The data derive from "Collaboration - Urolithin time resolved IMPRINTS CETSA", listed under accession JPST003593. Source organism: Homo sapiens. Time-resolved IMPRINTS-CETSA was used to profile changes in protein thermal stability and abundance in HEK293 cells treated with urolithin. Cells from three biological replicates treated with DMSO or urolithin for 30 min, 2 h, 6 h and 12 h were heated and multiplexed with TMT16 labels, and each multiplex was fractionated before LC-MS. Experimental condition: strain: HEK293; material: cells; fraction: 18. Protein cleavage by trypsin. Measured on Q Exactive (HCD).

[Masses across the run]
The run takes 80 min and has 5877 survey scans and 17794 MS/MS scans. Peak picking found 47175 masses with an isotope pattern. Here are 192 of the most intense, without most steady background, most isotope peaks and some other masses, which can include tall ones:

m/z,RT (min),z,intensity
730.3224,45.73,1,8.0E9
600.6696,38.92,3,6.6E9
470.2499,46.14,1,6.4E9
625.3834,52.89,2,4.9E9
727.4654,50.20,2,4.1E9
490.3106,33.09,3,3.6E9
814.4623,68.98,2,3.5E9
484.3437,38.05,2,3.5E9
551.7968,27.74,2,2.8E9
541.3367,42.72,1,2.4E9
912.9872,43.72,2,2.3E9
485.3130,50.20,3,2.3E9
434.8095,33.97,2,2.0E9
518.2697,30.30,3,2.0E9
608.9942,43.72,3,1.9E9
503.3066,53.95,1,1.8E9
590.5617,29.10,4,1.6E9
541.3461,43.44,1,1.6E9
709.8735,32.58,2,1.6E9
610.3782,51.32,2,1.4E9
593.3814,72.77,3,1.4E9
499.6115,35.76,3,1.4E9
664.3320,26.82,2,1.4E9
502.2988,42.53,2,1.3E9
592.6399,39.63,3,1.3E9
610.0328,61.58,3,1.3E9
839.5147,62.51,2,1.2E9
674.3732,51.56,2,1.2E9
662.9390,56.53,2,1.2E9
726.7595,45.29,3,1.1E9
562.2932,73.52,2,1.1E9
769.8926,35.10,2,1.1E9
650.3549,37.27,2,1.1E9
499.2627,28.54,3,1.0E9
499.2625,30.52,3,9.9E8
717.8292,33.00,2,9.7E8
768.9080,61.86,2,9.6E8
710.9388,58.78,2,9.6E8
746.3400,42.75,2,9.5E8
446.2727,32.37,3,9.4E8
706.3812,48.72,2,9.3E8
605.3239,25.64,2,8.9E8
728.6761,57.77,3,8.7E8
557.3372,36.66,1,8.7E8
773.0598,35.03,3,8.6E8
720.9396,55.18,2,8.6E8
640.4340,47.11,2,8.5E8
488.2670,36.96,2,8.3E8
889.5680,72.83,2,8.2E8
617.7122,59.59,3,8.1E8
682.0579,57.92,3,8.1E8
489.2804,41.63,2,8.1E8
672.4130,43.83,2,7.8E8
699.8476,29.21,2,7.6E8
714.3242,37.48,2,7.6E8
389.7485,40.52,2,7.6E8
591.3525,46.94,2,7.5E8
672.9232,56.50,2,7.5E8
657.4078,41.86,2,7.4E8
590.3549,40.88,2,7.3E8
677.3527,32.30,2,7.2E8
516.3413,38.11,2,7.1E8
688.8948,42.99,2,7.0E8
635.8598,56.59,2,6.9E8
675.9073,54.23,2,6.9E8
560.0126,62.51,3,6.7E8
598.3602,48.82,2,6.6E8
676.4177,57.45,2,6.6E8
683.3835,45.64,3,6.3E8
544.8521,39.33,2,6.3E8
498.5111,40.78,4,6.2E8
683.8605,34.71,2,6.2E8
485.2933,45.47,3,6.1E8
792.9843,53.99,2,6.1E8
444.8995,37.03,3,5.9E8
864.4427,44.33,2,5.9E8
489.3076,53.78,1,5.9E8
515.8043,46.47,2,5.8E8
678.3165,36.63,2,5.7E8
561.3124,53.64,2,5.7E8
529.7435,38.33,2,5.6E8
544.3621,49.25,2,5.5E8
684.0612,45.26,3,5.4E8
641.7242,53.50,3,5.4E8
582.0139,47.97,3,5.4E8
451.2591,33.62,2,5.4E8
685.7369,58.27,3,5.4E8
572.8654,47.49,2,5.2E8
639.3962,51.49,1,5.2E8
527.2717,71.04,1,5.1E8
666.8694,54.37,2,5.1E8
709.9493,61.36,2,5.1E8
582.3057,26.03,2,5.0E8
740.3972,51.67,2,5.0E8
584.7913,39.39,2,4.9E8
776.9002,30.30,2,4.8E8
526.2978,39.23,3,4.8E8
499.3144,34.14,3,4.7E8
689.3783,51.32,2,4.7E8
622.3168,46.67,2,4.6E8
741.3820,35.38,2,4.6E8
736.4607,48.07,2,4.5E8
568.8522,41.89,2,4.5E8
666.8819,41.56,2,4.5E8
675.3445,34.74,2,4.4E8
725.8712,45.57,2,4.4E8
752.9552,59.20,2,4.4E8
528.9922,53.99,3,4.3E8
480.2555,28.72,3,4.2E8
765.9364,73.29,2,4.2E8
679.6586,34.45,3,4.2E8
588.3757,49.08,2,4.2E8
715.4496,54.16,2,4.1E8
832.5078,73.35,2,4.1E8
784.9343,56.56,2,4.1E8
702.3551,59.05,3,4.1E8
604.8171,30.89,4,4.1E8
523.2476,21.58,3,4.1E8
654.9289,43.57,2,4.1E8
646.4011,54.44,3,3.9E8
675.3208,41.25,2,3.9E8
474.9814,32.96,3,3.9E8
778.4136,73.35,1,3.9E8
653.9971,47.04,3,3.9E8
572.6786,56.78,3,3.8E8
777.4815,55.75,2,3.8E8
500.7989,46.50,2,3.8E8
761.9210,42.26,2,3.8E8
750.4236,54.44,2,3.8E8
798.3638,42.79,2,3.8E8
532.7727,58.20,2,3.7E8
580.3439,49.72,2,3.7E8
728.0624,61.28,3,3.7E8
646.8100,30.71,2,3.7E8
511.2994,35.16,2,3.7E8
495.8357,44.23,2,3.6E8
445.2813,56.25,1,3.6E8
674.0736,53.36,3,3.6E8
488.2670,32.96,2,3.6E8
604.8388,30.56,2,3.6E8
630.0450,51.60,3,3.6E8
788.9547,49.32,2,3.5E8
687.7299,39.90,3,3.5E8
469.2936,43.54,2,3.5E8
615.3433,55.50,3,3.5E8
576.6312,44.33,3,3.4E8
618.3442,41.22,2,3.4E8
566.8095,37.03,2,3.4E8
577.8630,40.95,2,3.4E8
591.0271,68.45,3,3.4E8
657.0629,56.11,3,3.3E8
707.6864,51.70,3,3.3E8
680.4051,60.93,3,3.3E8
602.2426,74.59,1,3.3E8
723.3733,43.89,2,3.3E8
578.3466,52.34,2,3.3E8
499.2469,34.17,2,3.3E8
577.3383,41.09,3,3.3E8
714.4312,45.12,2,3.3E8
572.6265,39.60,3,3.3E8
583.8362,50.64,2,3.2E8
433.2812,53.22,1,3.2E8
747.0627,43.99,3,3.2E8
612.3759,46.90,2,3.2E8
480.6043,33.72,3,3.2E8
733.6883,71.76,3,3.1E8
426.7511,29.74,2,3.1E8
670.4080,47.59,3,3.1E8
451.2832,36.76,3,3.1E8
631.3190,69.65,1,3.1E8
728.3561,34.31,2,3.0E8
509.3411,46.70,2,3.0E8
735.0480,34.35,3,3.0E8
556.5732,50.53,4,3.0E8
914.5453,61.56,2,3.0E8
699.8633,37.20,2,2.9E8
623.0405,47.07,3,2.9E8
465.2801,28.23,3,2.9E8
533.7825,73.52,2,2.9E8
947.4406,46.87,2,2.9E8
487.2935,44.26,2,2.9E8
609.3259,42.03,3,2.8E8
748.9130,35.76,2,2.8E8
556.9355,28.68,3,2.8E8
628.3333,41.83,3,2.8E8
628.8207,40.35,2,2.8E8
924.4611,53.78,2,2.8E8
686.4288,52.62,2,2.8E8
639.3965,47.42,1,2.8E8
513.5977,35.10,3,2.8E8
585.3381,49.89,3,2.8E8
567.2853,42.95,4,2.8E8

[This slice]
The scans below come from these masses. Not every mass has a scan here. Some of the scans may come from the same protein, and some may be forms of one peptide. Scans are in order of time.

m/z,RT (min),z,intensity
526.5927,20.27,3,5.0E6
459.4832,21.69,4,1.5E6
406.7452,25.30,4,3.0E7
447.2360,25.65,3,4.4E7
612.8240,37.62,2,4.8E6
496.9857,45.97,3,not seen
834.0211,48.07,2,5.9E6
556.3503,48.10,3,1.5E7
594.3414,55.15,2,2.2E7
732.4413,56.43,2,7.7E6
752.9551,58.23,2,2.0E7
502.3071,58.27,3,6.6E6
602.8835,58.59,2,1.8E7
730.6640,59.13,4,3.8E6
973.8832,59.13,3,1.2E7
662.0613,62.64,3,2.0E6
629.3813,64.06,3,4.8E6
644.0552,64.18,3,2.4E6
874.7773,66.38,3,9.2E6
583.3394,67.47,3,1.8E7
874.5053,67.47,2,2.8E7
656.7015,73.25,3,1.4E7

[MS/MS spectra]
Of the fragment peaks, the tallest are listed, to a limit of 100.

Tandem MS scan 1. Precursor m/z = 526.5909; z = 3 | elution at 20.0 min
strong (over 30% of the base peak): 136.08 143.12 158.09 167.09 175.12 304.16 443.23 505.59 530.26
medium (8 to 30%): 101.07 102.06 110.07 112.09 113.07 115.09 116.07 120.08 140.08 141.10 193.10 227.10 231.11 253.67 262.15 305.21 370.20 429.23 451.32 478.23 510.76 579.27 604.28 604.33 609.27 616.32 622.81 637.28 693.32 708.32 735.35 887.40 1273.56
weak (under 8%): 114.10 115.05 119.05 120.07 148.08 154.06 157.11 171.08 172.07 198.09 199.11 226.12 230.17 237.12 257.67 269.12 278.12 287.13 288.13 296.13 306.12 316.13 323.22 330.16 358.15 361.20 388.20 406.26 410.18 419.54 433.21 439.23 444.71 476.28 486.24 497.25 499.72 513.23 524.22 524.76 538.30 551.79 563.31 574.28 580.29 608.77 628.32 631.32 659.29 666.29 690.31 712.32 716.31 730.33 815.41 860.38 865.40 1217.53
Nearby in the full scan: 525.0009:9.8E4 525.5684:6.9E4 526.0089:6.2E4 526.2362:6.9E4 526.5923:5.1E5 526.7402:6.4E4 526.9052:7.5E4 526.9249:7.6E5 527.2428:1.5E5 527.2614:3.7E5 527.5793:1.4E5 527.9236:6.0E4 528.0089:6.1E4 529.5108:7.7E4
Annotated peaks: y1 = 175.12 | y2 = 304.16 | y3 = 433.21 | y4 = 530.26 | y5 = 693.32 | y6 = 887.40 | y10^2 = 608.77 | b3 = 476.28 | b4 = 563.31 | b6^2 = 443.23 | b7^2 = 524.76 | y1-H2O = 157.11 | y1-NH3 = 158.09 | y2-NH3 = 287.13 | y4-NH3 = 513.23 | y7-NH3^2 = 499.72 | internal-SQH[Carbamidomethyl] = 410.18 | immonium Q = 101.07 | immonium E = 102.06 | immonium H = 110.07 | immonium R-NH3 = 112.09 | immonium Y = 136.08 | tag ion = 305.21 | y10^2 iso1 = 609.27
Sequence: [TMTpro]-GGGSQH[Carbamidomethyl]YPEER (90%)
From: SAFB-like transcription modulator (SLTM, Q9NWH9)

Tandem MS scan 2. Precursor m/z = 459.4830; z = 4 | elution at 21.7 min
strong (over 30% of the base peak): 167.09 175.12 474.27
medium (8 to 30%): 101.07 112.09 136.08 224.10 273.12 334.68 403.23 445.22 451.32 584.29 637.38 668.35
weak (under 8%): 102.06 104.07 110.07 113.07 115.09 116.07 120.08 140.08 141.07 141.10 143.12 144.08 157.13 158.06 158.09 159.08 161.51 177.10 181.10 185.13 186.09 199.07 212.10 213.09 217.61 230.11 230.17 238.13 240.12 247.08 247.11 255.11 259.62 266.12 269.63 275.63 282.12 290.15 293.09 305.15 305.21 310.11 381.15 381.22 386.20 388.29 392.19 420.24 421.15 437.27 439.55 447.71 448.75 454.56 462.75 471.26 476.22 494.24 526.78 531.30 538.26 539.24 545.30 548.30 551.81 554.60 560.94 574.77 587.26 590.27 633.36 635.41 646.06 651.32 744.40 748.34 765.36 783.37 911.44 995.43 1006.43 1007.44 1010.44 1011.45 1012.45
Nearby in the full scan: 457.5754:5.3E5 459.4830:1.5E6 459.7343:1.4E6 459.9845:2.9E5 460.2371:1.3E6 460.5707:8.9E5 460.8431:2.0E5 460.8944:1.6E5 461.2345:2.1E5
Annotated peaks: y1 = 175.12 | y2 = 290.15 | y3 = 403.23 | y4 = 474.27 | y5 = 668.35 | y5^2 = 334.68 | y6 = 783.37 | y6^2 = 392.19 | y7 = 911.44 | b1 = 420.24 | b3 = 633.36 | b4^2 = 381.22 | b5^2 = 462.75 | b6^2 = 526.78 | b7^2 = 584.29 | b8^3 = 454.56 | y1-NH3 = 158.09 | y2-NH3 = 273.12 | y3-NH3 = 386.20 | y5-NH3 = 651.32 | y6-H2O = 765.36 | y7-NH3^2 = 447.71 | b4-NH3 = 744.40 | internal-DH[Carbamidomethyl]A = 381.15 | internal-DH[Carbamidomethyl]AI = 494.24 | immonium Q = 101.07 | immonium H = 110.07 | immonium R-NH3 = 112.09 | immonium Y = 136.08 | tag ion = 305.21
Sequence: [TMTpro]-DRGQYQDH[Carbamidomethyl]AIDR (90%)
From: Scaffold attachment factor B2 (SAFB2, Q14151)

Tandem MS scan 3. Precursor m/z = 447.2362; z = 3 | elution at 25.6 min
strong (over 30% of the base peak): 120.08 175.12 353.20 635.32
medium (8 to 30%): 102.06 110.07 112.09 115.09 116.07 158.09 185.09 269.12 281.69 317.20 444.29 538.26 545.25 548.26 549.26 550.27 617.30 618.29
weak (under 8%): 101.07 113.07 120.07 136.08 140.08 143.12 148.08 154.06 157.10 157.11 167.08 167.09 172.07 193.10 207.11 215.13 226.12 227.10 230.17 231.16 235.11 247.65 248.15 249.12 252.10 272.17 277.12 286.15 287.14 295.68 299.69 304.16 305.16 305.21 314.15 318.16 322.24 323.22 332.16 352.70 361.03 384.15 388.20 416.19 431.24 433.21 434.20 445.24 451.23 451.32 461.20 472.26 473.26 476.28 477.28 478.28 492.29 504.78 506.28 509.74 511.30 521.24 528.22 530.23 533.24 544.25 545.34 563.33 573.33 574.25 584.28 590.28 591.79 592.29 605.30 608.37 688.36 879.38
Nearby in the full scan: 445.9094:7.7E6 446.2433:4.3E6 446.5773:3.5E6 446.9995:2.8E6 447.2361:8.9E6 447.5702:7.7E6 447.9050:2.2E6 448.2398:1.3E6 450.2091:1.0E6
Annotated peaks: y1 = 175.12 | y2 = 304.16 | y3 = 451.23 | y3^2 = 226.12 | y4 = 538.26 | y5 = 635.32 | y5^2 = 318.16 | y7 = 879.38 | b1^2 = 231.16 | b2^2 = 295.68 | b3^2 = 353.20 | b5^2 = 445.24 | y1-H2O = 157.11 | y1-NH3 = 158.09 | y2-H2O = 286.15 | y2-NH3 = 287.14 | y3-NH3 = 434.20 | y4-NH3 = 521.24 | y5-H2O = 617.30 | y5-NH3 = 618.29 | b2-NH3 = 573.33 | b3-NH3 = 688.36 | internal-PS-CO = 157.10 | internal-PS-H2O = 167.08 | internal-PS = 185.09 | internal-SF-CO = 207.11 | internal-SF = 235.11 | internal-FE-CO = 249.12 | internal-FE = 277.12 | internal-PSF-H2O = 314.15 | internal-PSF = 332.16 | internal-PSFE = 461.20 | immonium E = 102.06 | immonium R-NH3 = 112.09 | immonium F = 120.08 | tag ion = 305.21
Sequence: [TMTpro]-REDPSFER (99%)
From: SAFB-like transcription modulator (SLTM, Q9NWH9)

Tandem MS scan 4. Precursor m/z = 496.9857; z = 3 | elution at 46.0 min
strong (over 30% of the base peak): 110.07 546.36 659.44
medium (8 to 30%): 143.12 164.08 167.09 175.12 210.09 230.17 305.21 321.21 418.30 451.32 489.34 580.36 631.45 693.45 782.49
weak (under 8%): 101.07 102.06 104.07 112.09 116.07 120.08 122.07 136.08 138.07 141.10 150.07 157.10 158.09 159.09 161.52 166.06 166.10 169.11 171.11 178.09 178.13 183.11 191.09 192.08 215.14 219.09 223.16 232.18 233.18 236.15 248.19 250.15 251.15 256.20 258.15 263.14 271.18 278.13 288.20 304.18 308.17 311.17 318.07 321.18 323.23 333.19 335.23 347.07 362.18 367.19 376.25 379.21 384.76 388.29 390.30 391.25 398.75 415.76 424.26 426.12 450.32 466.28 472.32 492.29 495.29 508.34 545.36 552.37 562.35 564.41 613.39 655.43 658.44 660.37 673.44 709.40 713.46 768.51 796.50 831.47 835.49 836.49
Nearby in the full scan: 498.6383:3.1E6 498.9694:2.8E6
Annotated peaks: y1 = 451.32 | y2 = 580.36 | y3 = 693.45 | y4^2 = 415.76 | b1 = 418.30 | b2 = 489.34 | b3 = 546.36 | b4 = 659.44 | b5 = 796.50 | b5^2 = 398.75 | y2-H2O = 562.35 | y6-NH3^2 = 492.29 | a1 = 390.30 | a4 = 631.45 | a5 = 768.51 | internal-GL-CO = 143.12 | internal-GL = 171.11 | internal-LH-CO = 223.16 | internal-LH = 251.15 | internal-GLH = 308.17 | internal-AGLH = 379.21 | immonium E = 102.06 | immonium H = 110.07 | tag ion = 305.21
Sequence: [TMTpro]-LAGLHLEK[TMTpro] (99%)
From: Selenoprotein N (SELENON, Q9NZV5)

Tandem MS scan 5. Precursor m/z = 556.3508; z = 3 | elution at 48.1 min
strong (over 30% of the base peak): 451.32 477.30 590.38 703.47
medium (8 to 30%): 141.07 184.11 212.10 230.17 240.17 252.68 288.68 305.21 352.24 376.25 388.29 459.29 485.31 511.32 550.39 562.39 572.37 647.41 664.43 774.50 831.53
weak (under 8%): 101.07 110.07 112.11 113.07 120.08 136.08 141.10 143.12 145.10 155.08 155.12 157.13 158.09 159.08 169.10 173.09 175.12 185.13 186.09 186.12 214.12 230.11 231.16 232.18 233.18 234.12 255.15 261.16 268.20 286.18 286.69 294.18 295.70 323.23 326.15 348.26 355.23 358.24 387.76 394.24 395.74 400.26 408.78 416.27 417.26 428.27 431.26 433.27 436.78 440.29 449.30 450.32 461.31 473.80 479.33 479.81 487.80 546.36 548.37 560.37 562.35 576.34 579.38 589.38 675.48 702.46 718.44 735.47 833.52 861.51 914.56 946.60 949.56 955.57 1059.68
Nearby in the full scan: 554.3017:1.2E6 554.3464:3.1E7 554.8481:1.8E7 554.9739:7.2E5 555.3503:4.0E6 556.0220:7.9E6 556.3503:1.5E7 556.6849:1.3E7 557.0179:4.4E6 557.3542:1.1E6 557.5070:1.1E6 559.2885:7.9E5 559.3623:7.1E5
Annotated peaks: y1 = 451.32 | y2 = 550.39 | y3 = 664.43 | y4 = 735.47 | b1 = 376.25 | b2 = 477.30 | b3 = 590.38 | b4 = 703.47 | b5 = 774.50 | b6 = 831.53 | y3-NH3 = 647.41 | y4-NH3 = 718.44 | b2-H2O = 459.29 | b3-H2O = 572.37 | b7-H2O = 914.56 | a1 = 348.26 | a2 = 449.30 | a3 = 562.39 | a4 = 675.48 | internal-GT-H2O = 141.07 | internal-TA-CO = 145.10 | internal-TA-H2O = 155.08 | internal-LA-CO = 157.13 | internal-AN-CO = 158.09 | internal-GT = 159.08 | internal-TA = 173.09 | internal-LA = 185.13 | internal-AN = 186.09 | internal-NV-CO = 186.12 | internal-AGT-H2O = 212.10 | internal-NV = 214.12 | internal-AGT = 230.11 | internal-ILAG = 355.23 | tag ion = 305.21
Sequence: [TMTpro]-ATILAGTANVK[TMTpro] (99%)
From: Golgin subfamily A member 5 (GOLGA5, Q8TBA6)

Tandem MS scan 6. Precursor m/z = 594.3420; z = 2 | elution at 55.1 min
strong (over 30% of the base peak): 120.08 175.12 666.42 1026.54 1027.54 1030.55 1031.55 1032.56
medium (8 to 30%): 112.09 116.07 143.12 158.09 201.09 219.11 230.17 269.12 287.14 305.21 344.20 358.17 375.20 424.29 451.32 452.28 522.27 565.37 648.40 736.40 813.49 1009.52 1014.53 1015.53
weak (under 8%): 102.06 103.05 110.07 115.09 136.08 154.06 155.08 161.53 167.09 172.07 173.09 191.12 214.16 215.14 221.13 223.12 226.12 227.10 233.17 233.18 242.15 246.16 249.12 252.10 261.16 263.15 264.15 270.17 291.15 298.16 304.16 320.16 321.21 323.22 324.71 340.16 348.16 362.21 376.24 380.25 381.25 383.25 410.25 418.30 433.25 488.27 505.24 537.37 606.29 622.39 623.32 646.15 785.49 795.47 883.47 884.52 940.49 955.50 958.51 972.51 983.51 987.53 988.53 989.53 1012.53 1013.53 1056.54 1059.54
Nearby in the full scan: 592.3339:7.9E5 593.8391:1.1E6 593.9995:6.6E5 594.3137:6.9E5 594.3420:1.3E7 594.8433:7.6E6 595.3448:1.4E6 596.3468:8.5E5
Annotated peaks: y1 = 175.12 | y2 = 304.16 | y3 = 375.20 | y4 = 522.27 | y5 = 623.32 | y6 = 736.40 | b1 = 452.28 | b2 = 565.37 | b3 = 666.42 | b4 = 813.49 | b5 = 884.52 | y1-NH3 = 158.09 | y2-NH3 = 287.14 | y3-NH3 = 358.17 | y4-NH3 = 505.24 | y5-NH3 = 606.29 | b3-H2O = 648.40 | b4-H2O = 795.47 | a1 = 424.29 | a2 = 537.37 | a4 = 785.49 | internal-TFA = 320.16 | internal-LTF-H2O = 344.20 | internal-FAE = 348.16 | internal-LTF = 362.21 | internal-LTFA = 433.25 | immonium E = 102.06 | immonium R-NH3 = 112.09 | immonium F = 120.08 | tag ion = 305.21
Sequence: [TMTpro]-FLTFAER (99%)
From: Small subunit processome component 20 homolog (UTP20, O75691)

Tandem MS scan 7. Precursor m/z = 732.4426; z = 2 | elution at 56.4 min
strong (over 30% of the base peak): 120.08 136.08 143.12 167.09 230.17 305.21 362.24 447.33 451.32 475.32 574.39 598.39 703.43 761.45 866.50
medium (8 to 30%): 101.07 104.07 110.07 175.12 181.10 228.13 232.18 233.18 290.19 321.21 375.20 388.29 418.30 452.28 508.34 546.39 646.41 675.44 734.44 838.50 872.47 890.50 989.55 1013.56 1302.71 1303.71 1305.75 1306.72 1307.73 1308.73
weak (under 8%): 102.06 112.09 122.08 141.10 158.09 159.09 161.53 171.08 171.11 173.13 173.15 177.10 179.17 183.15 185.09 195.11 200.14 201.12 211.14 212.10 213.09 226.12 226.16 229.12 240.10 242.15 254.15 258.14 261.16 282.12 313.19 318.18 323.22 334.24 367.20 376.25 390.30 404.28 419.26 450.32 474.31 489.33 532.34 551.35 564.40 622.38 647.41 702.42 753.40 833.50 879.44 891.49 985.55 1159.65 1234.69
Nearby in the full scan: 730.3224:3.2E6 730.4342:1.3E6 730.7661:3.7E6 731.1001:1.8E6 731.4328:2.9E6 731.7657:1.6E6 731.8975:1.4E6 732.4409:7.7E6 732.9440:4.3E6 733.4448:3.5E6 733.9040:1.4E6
Annotated peaks: y1 = 451.32 | y2 = 598.39 | y3 = 761.45 | y4 = 890.50 | b1 = 362.24 | b2 = 475.32 | b3 = 574.39 | b4 = 703.43 | b5 = 866.50 | b6 = 1013.56 | a1 = 334.24 | a2 = 447.33 | a3 = 546.39 | a4 = 675.44 | a5 = 838.50 | internal-VE-CO = 201.12 | internal-VE = 229.12 | immonium E = 102.06 | immonium F = 120.08 | immonium Y = 136.08 | tag ion = 305.21
Sequence: [TMTpro]-GLVEYFK[TMTpro] (99%)
From: Atlastin-1 (ATL1, Q8WXF7)

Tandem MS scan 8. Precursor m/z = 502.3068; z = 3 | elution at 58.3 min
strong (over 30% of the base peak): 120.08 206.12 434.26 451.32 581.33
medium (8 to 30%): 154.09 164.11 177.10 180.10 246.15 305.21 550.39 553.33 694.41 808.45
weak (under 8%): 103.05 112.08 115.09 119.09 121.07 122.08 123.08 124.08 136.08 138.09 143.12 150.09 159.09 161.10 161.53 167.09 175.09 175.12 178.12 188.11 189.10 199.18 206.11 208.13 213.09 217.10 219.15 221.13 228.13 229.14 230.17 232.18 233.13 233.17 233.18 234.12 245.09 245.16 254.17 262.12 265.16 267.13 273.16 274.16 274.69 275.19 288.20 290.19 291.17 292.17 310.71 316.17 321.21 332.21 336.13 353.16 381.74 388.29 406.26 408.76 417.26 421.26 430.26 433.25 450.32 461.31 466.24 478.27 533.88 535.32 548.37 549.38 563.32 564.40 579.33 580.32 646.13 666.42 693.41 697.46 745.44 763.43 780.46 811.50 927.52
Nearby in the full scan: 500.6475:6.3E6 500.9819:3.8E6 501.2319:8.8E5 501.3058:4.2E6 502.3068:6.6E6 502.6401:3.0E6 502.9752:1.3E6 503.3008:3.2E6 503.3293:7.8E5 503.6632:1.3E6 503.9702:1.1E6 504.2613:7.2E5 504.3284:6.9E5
Annotated peaks: y1 = 451.32 | y2 = 550.39 | y3 = 697.46 | y4 = 811.50 | b1 = 434.26 | b2 = 581.33 | b3 = 694.41 | b4 = 808.45 | b2-H2O = 563.32 | a1 = 406.26 | a2 = 553.33 | a3 = 666.42 | a4 = 780.46 | internal-IN = 228.13 | internal-NF-CO = 234.12 | internal-NF = 262.12 | immonium F = 120.08 | tag ion = 305.21
Sequence: [TMTpro]-EFINFVK[TMTpro] (99%)
From: NPC intracellular cholesterol transporter 1 (NPC1, O15118)

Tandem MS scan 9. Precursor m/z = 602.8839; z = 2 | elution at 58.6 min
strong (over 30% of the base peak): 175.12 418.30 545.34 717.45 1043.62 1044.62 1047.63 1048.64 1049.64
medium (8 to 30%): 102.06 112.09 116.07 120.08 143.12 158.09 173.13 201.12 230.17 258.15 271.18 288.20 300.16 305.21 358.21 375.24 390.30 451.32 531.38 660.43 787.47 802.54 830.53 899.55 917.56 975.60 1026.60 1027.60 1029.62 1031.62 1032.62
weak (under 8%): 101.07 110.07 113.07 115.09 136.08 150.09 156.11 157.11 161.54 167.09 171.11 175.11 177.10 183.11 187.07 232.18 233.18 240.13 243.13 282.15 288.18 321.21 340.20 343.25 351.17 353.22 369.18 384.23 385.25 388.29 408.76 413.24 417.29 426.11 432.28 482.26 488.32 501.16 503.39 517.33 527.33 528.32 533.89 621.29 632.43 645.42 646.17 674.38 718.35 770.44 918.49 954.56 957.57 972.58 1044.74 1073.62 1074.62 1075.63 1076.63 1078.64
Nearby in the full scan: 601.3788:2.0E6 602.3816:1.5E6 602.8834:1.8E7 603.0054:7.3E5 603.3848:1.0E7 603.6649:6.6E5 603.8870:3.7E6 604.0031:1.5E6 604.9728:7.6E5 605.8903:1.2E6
Annotated peaks: y1 = 175.12 | y2 = 288.20 | y3 = 375.24 | y4 = 488.32 | y5 = 545.34 | y6 = 674.38 | y7 = 787.47 | b1 = 418.30 | b2 = 531.38 | b3 = 660.43 | b4 = 717.45 | b5 = 830.53 | b6 = 917.56 | y1-H2O = 157.11 | y1-NH3 = 158.09 | y2-NH3 = 271.18 | y3-NH3 = 358.21 | y5-H2O = 527.33 | y5-NH3 = 528.32 | y7-NH3 = 770.44 | b6-H2O = 899.55 | a1 = 390.30 | a2 = 503.39 | a3 = 632.43 | a5 = 802.54 | internal-GLS-H2O = 240.13 | internal-GLS = 258.15 | internal-LEG-H2O = 282.15 | internal-LEG = 300.16 | internal-LEGL = 413.24 | immonium E = 102.06 | immonium R-NH3 = 112.09 | tag ion = 305.21
Sequence: [TMTpro]-LLEGLSLR (99%)
From: PDZ domain-containing protein 8 (PDZD8, Q8NEN9)

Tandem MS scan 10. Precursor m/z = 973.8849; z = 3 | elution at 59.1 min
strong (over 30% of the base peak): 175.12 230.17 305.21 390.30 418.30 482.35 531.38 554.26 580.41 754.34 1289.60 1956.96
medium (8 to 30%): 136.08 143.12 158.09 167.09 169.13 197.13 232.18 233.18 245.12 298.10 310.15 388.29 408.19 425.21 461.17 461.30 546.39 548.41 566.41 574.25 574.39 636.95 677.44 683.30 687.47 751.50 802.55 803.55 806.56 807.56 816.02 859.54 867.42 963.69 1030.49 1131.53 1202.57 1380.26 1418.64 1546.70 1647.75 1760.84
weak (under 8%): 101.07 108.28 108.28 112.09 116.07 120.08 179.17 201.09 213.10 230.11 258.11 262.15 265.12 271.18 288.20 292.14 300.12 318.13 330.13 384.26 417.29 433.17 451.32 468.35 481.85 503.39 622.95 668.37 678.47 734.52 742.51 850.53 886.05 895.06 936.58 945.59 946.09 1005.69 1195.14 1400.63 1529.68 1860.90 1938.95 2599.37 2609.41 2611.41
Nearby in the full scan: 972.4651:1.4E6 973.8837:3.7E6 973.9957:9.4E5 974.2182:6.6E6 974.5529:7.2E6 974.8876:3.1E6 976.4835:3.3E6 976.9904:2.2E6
Annotated peaks: y1 = 175.12 | y2 = 262.15 | y3 = 425.21 | y4 = 554.26 | y5 = 683.30 | y6 = 754.34 | y7 = 867.42 | y8 = 1030.49 | y9 = 1131.53 | y10 = 1202.57 | y11 = 1289.60 | y12 = 1418.64 | y13 = 1546.70 | y14 = 1647.75 | y15 = 1760.84 | y17 = 1956.96 | y18^2 = 1195.14 | b1 = 418.30 | b2 = 531.38 | b3 = 963.69 | b3^2 = 482.35 | b5^2 = 580.41 | b6^2 = 636.95 | b7^2 = 687.47 | b8^2 = 751.50 | b9^2 = 816.02 | b10^2 = 859.54 | b11^2 = 895.06 | b12^2 = 945.59 | y1-NH3 = 158.09 | y2-NH3 = 245.12 | y3-NH3 = 408.19 | y12-H2O = 1400.63 | y13-NH3 = 1529.68 | y17-H2O = 1938.95 | b7-H2O^2 = 678.47 | b10-H2O^2 = 850.53 | b11-H2O^2 = 886.05 | b12-H2O^2 = 936.58 | a1 = 390.30 | a2 = 503.39 | internal-PV-CO = 169.13 | internal-PV = 197.13 | internal-AE = 201.09 | internal-TQ = 230.11 | internal-QE = 258.11 | internal-TY = 265.12 | internal-AEE = 330.13 | internal-IK[TMTpro] = 546.39 | internal-PVLTQE = 668.37 | internal-IK[TMTpro]PV = 742.51 | immonium Q = 101.07 | immonium R-NH3 = 112.09 | immonium Y = 136.08 | tag ion = 305.21 | b12^2 iso1 = 946.09
Sequence: [TMTpro]-IIK[TMTpro]PVLTQESATYIAEEYSR (99%)
From: DNA replication licensing factor MCM3 (MCM3, P25205)

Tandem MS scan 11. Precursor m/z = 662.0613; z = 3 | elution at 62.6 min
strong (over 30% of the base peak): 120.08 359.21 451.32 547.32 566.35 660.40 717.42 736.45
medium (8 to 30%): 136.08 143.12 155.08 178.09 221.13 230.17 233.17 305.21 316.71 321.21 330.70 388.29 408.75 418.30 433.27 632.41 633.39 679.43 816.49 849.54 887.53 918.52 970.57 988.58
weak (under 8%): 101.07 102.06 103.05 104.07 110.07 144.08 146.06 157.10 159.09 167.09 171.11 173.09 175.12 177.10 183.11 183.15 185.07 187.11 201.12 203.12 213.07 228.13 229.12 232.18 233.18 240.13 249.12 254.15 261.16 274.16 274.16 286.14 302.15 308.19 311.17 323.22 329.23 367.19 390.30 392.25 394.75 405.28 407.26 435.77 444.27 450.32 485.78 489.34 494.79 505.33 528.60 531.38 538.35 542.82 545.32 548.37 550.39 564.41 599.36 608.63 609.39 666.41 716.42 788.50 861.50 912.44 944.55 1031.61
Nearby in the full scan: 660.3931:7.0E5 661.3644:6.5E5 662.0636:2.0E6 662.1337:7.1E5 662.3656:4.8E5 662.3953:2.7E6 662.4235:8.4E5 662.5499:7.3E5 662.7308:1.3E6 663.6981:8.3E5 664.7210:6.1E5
Annotated peaks: y1 = 451.32 | y2 = 566.35 | y3 = 679.43 | y4 = 736.45 | y5 = 849.54 | b1 = 433.27 | b2 = 547.32 | b3 = 660.40 | b4 = 717.42 | b5 = 816.49 | b6 = 887.53 | b7 = 988.58 | b7-H2O = 970.57 | a1 = 405.28 | a3 = 632.41 | a5 = 788.50 | internal-IG-CO = 143.12 | internal-AT-H2O = 155.08 | internal-GV = 157.10 | internal-IG = 171.11 | internal-AT = 173.09 | internal-LD-CO = 201.12 | internal-TF-CO = 221.13 | internal-NI = 228.13 | internal-LD = 229.12 | internal-FI-CO = 233.17 | internal-TF = 249.12 | internal-FI = 261.16 | internal-GLD = 286.14 | immonium Q = 101.07 | immonium F = 120.08 | tag ion = 305.21
Sequence: [TMTpro]-QNIGVATFIGLDK[TMTpro] (99%)
From: Structural maintenance of chromosomes protein 4 (SMC4, Q9NTJ3)

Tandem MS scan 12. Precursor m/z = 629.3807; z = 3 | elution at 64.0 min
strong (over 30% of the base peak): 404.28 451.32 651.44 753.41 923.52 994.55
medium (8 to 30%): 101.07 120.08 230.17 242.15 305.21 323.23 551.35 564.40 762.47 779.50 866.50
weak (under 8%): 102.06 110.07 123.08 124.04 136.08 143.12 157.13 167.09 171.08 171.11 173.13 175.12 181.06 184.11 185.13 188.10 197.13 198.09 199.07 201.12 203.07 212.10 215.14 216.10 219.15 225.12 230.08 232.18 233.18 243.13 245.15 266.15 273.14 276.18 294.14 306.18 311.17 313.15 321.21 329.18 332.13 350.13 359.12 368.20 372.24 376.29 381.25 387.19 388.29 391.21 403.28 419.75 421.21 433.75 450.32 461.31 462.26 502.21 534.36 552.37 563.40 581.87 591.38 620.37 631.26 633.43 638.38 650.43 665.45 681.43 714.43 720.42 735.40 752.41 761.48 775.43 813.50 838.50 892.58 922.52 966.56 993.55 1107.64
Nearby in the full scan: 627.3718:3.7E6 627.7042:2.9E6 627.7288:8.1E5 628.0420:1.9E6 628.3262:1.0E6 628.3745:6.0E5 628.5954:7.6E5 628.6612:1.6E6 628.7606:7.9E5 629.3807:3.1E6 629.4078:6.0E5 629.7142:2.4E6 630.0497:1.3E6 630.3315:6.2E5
Annotated peaks: y1 = 451.32 | y2 = 564.40 | y3 = 651.44 | y4 = 779.50 | y5 = 892.58 | b1 = 404.28 | b2 = 551.35 | b3 = 638.38 | b4 = 753.41 | b5 = 866.50 | b6 = 923.52 | b7 = 994.55 | b8 = 1107.64 | y3-H2O = 633.43 | y4-H2O = 761.48 | y4-NH3 = 762.47 | y4-H2O^2 = 381.25 | b3-H2O = 620.37 | b4-H2O = 735.40 | a1 = 376.29 | a5 = 838.50 | a7 = 966.56 | internal-IG-CO = 143.12 | internal-AI-CO = 157.13 | internal-IG = 171.11 | internal-SL-CO = 173.13 | internal-AI = 185.13 | internal-QS-CO = 188.10 | internal-QS-H2O = 198.09 | internal-SL = 201.12 | internal-SD = 203.07 | internal-QS = 216.10 | internal-IQ = 242.15 | internal-IQS-H2O = 311.17 | internal-IQS = 329.18 | internal-FSD-H2O = 332.13 | internal-FSD = 350.13 | immonium Q = 101.07 | immonium F = 120.08 | tag ion = 305.21
Sequence: [TMTpro]-VFSDIGAIQSLK[TMTpro] (99%)
From: NAD(+) hydrolase SARM1 (SARM1, Q6SZW1)

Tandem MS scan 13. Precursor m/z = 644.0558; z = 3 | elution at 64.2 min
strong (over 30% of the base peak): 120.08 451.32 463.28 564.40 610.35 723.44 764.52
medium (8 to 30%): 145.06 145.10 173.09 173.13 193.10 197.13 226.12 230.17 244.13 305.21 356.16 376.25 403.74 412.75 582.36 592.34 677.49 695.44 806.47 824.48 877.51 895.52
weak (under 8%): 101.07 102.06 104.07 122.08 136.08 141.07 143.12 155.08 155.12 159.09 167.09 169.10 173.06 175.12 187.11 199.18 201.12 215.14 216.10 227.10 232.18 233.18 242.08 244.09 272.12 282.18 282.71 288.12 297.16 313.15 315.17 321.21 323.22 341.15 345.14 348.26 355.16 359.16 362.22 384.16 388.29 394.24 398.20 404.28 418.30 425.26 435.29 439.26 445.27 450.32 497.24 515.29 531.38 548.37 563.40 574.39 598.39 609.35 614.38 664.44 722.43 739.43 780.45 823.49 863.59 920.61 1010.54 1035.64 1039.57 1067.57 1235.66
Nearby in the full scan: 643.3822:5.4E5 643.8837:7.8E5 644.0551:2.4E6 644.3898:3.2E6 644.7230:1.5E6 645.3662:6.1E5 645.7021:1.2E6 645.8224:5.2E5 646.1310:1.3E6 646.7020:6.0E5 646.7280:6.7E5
Annotated peaks: y1 = 451.32 | y2 = 564.40 | y2^2 = 282.71 | y3 = 677.49 | y4 = 764.52 | y5 = 863.59 | y6 = 920.61 | y7 = 1035.64 | b1 = 376.25 | b2 = 463.28 | b3 = 610.35 | b4 = 723.44 | b5 = 824.48 | b6 = 895.52 | b7 = 1010.54 | b8 = 1067.57 | b2-H2O = 445.27 | b3-H2O = 592.34 | b5-H2O = 806.47 | b6-H2O = 877.51 | b10-H2O = 1235.66 | a1 = 348.26 | a2 = 435.29 | a3 = 582.36 | a4 = 695.44 | a8 = 1039.57 | internal-N[Deamidated]G-CO = 145.06 | internal-TA-CO = 145.10 | internal-TA-H2O = 155.08 | internal-VS-H2O = 169.10 | internal-N[Deamidated]G = 173.06 | internal-TA = 173.09 | internal-SL-CO = 173.13 | internal-VS = 187.11 | internal-IT-H2O = 197.13 | internal-SL = 201.12 | internal-IT = 215.14 | internal-GVS-H2O = 226.12 | internal-AN[Deamidated]G = 244.09 | internal-GVS = 244.13 | internal-N[Deamidated]GV = 272.12 | internal-TAN[Deamidated] = 288.12 | internal-TAN[Deamidated]G = 345.14 | internal-N[Deamidated]GVS = 359.16 | immonium F = 120.08 | tag ion = 305.21
Sequence: [TMTpro]-ASFITAN[Deamidated]GVSLLK[TMTpro] (99%)
From: Protein unc-45 homolog A (UNC45A, Q9H3U1)

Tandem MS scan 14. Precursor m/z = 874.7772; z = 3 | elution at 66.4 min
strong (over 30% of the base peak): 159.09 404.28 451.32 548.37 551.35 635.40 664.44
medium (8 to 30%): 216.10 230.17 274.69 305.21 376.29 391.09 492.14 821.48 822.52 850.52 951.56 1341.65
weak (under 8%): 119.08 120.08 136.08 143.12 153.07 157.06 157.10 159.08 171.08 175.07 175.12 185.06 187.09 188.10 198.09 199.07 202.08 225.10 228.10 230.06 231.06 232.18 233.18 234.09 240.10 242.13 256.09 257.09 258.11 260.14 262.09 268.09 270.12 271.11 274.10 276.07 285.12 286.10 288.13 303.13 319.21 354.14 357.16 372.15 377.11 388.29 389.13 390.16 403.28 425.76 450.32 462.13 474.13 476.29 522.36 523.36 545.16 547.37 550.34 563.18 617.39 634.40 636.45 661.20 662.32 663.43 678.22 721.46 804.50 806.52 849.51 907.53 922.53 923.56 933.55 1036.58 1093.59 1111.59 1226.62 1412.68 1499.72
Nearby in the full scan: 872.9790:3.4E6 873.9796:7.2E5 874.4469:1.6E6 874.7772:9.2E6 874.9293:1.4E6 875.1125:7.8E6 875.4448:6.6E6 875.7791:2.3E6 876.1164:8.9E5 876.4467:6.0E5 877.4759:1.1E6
Annotated peaks: y1 = 451.32 | y2 = 548.37 | y2^2 = 274.69 | y3 = 635.40 | y4 = 821.48 | y5 = 922.53 | y6 = 1036.58 | b1 = 404.28 | b2 = 551.35 | b3 = 664.44 | b4 = 850.52 | b5 = 951.56 | b6 = 1111.59 | b7 = 1226.62 | b8 = 1341.65 | b9 = 1412.68 | b10 = 1499.72 | y3-H2O = 617.39 | b5-H2O = 933.55 | b6-H2O = 1093.59 | a1 = 376.29 | a2 = 523.36 | a4 = 822.52 | internal-SS-H2O = 157.06 | internal-AS = 159.08 | internal-SS = 175.07 | internal-NT-CO = 188.10 | internal-NT-H2O = 198.09 | internal-SN = 202.08 | internal-NT = 216.10 | internal-DD = 231.06 | internal-TC[Carbamidomethyl]-CO = 234.09 | internal-DAS-H2O = 256.09 | internal-WT-CO = 260.14 | internal-TC[Carbamidomethyl] = 262.09 | internal-WT-H2O = 270.12 | internal-DAS = 274.10 | internal-C[Carbamidomethyl]D = 276.07 | internal-SNT-H2O = 285.12 | internal-WT = 288.13 | internal-SNT = 303.13 | internal-TC[Carbamidomethyl]D = 377.11 | internal-DDAS = 389.13 | internal-SSNT = 390.16 | internal-C[Carbamidomethyl]DD = 391.09 | internal-C[Carbamidomethyl]DDA = 462.13 | internal-TC[Carbamidomethyl]DD = 492.14 | immonium F = 120.08 | immonium W = 159.09 | tag ion = 305.21
Sequence: [TMTpro]-VFIWTC[Carbamidomethyl]DDASSNTWSPK[TMTpro] (99%)
From: Protein SEC13 homolog (SEC13, P55735)

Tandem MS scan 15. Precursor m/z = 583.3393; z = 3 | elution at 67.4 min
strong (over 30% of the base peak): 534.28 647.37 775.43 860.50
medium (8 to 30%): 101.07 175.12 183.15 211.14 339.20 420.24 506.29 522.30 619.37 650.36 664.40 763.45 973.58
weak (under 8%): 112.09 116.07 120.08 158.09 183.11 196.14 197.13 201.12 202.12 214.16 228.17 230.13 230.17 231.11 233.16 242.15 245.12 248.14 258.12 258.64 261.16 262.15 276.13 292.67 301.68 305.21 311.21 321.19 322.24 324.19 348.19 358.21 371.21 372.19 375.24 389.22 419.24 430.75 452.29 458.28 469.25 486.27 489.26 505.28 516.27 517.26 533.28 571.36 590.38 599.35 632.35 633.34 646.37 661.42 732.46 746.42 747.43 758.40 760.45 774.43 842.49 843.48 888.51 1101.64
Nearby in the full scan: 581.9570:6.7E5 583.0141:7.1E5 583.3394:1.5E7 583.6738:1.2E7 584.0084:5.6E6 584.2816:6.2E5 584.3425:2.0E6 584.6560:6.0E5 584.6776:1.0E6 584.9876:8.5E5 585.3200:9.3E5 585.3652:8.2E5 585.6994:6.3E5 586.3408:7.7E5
Annotated peaks: y1 = 175.12 | y2 = 262.15 | y3 = 375.24 | y4 = 522.30 | y5 = 650.36 | y6 = 763.45 | y7 = 860.50 | y7^2 = 430.75 | y8 = 973.58 | y9 = 1101.64 | b1 = 420.24 | b2 = 534.28 | b3 = 647.37 | b4 = 775.43 | b5 = 888.51 | y1-NH3 = 158.09 | y2-NH3 = 245.12 | y3-NH3 = 358.21 | y4-NH3 = 505.28 | y5-H2O = 632.35 | y5-NH3 = 633.34 | y6-NH3 = 746.42 | y7-H2O = 842.49 | y7-NH3 = 843.48 | y10-NH3^2 = 599.35 | b2-H2O = 516.27 | b2-NH3 = 517.26 | b4-NH3 = 758.40 | a2 = 506.29 | a3 = 619.37 | a4 = 747.43 | internal-LS-H2O = 183.11 | internal-LP-CO = 183.15 | internal-LS = 201.12 | internal-LP = 211.14 | internal-LQ-CO = 214.16 | internal-FL-CO = 233.16 | internal-LQ = 242.15 | internal-QF-CO = 248.14 | internal-FL = 261.16 | internal-QF = 276.13 | internal-QLP = 339.20 | internal-FLS = 348.19 | internal-LQF = 389.22 | internal-LQLP = 452.29 | internal-PLQF = 486.27 | immonium Q = 101.07 | immonium R-NH3 = 112.09 | immonium F = 120.08 | tag ion = 305.21
Sequence: [TMTpro]-DNLQLPLQFLSR (99%)
From: NPC intracellular cholesterol transporter 1 (NPC1, O15118)

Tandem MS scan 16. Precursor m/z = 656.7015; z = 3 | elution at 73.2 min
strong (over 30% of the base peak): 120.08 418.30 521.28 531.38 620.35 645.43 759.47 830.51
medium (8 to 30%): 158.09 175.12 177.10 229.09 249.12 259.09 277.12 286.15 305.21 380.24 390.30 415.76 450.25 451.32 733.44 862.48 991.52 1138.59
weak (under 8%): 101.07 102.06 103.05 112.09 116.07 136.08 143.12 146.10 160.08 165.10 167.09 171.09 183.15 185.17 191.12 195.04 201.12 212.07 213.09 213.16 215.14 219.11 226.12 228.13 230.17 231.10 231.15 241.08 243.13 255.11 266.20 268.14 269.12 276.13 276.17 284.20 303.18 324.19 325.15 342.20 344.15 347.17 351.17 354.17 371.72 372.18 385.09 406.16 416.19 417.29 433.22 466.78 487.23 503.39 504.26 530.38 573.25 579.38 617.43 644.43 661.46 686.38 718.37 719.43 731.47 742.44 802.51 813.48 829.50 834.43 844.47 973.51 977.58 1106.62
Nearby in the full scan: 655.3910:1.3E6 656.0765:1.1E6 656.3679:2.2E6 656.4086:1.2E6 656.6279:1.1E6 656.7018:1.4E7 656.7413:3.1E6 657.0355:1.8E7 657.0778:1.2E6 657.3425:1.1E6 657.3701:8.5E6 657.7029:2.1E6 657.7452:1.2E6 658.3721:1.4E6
Annotated peaks: y1 = 175.12 | y2 = 303.18 | y3 = 450.25 | y4 = 521.28 | y5 = 620.35 | y6 = 733.44 | y7 = 862.48 | y8 = 991.52 | y9 = 1138.59 | b1 = 418.30 | b2 = 531.38 | b3 = 645.43 | b4 = 759.47 | b5 = 830.51 | b6 = 977.58 | b7 = 1106.62 | y1-NH3 = 158.09 | y2-NH3 = 286.15 | y3-NH3 = 433.22 | y4-NH3 = 504.26 | y7-H2O = 844.47 | y8-H2O = 973.51 | b4-NH3 = 742.44 | b5-NH3 = 813.48 | a1 = 390.30 | a2 = 503.39 | a3 = 617.43 | a4 = 731.47 | a5 = 802.51 | internal-LV-CO = 185.17 | internal-AF-CO = 191.12 | internal-LV = 213.16 | internal-EL-CO = 215.14 | internal-AF = 219.11 | internal-LN = 228.13 | internal-NN = 229.09 | internal-EE-CO = 231.10 | internal-EE-H2O = 241.08 | internal-EL = 243.13 | internal-FE-CO = 249.12 | internal-EE = 259.09 | internal-FQ = 276.13 | internal-FE = 277.12 | internal-LVA = 284.20 | internal-ELV-H2O = 324.19 | internal-ELV = 342.20 | internal-AFQ = 347.17 | internal-EEL-H2O = 354.17 | internal-EEL = 372.18 | internal-FEE = 406.16 | immonium Q = 101.07 | immonium E = 102.06 | immonium R-NH3 = 112.09 | immonium F = 120.08 | tag ion = 305.21
Sequence: [TMTpro]-LLNNAFEELVAFQR (99%)
From: DNA replication licensing factor MCM3 (MCM3, P25205)

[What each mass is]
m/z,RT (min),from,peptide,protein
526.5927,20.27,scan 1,[TMTpro]-GGGSQH[Carbamidomethyl]YPEER,SLTM
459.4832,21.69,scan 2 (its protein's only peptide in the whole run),[TMTpro]-DRGQYQDH[Carbamidomethyl]AIDR,SAFB2 (rests on one peptide)
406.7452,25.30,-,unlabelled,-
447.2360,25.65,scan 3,[TMTpro]-REDPSFER,SLTM
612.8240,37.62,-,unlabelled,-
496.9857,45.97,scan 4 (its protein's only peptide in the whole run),[TMTpro]-LAGLHLEK[TMTpro],SELENON (rests on one peptide)
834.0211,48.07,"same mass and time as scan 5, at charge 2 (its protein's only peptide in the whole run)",[TMTpro]-ATILAGTANVK[TMTpro],GOLGA5 (rests on one peptide)
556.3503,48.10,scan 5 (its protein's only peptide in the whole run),[TMTpro]-ATILAGTANVK[TMTpro],GOLGA5 (rests on one peptide)
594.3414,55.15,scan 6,[TMTpro]-FLTFAER,UTP20
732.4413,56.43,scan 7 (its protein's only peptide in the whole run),[TMTpro]-GLVEYFK[TMTpro],ATL1 (rests on one peptide)
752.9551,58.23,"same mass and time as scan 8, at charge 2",[TMTpro]-EFINFVK[TMTpro],NPC1
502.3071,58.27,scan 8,[TMTpro]-EFINFVK[TMTpro],NPC1
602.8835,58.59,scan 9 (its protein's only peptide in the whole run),[TMTpro]-LLEGLSLR,PDZD8 (rests on one peptide)
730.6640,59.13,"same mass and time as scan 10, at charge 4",[TMTpro]-IIK[TMTpro]PVLTQESATYIAEEYSR,MCM3
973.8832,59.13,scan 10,[TMTpro]-IIK[TMTpro]PVLTQESATYIAEEYSR,MCM3
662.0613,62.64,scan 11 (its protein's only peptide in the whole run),[TMTpro]-QNIGVATFIGLDK[TMTpro],SMC4 (rests on one peptide)
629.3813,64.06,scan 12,[TMTpro]-VFSDIGAIQSLK[TMTpro],SARM1
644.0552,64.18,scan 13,[TMTpro]-ASFITAN[Deamidated]GVSLLK[TMTpro],UNC45A
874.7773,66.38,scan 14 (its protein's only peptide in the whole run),[TMTpro]-VFIWTC[Carbamidomethyl]DDASSNTWSPK[TMTpro],SEC13 (rests on one peptide)
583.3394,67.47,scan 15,[TMTpro]-DNLQLPLQFLSR,NPC1
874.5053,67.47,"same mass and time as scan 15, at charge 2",[TMTpro]-DNLQLPLQFLSR,NPC1
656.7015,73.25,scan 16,[TMTpro]-LLNNAFEELVAFQR,MCM3

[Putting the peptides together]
- Scans 1 and 3: 2 peptides of SAFB-like transcription modulator (SLTM, Q9NWH9). These scans cover residues 811-818 and 941-951 of its 1034 residues.
- Scans 8 and 15: 2 peptides of NPC intracellular cholesterol transporter 1 (NPC1, O15118). These scans cover residues 85-96 and 586-592 of its 1278 residues.
- Scans 10 and 16: 2 peptides of DNA replication licensing factor MCM3 (MCM3, P25205). These scans cover residues 65-78 and 577-596 of its 808 residues.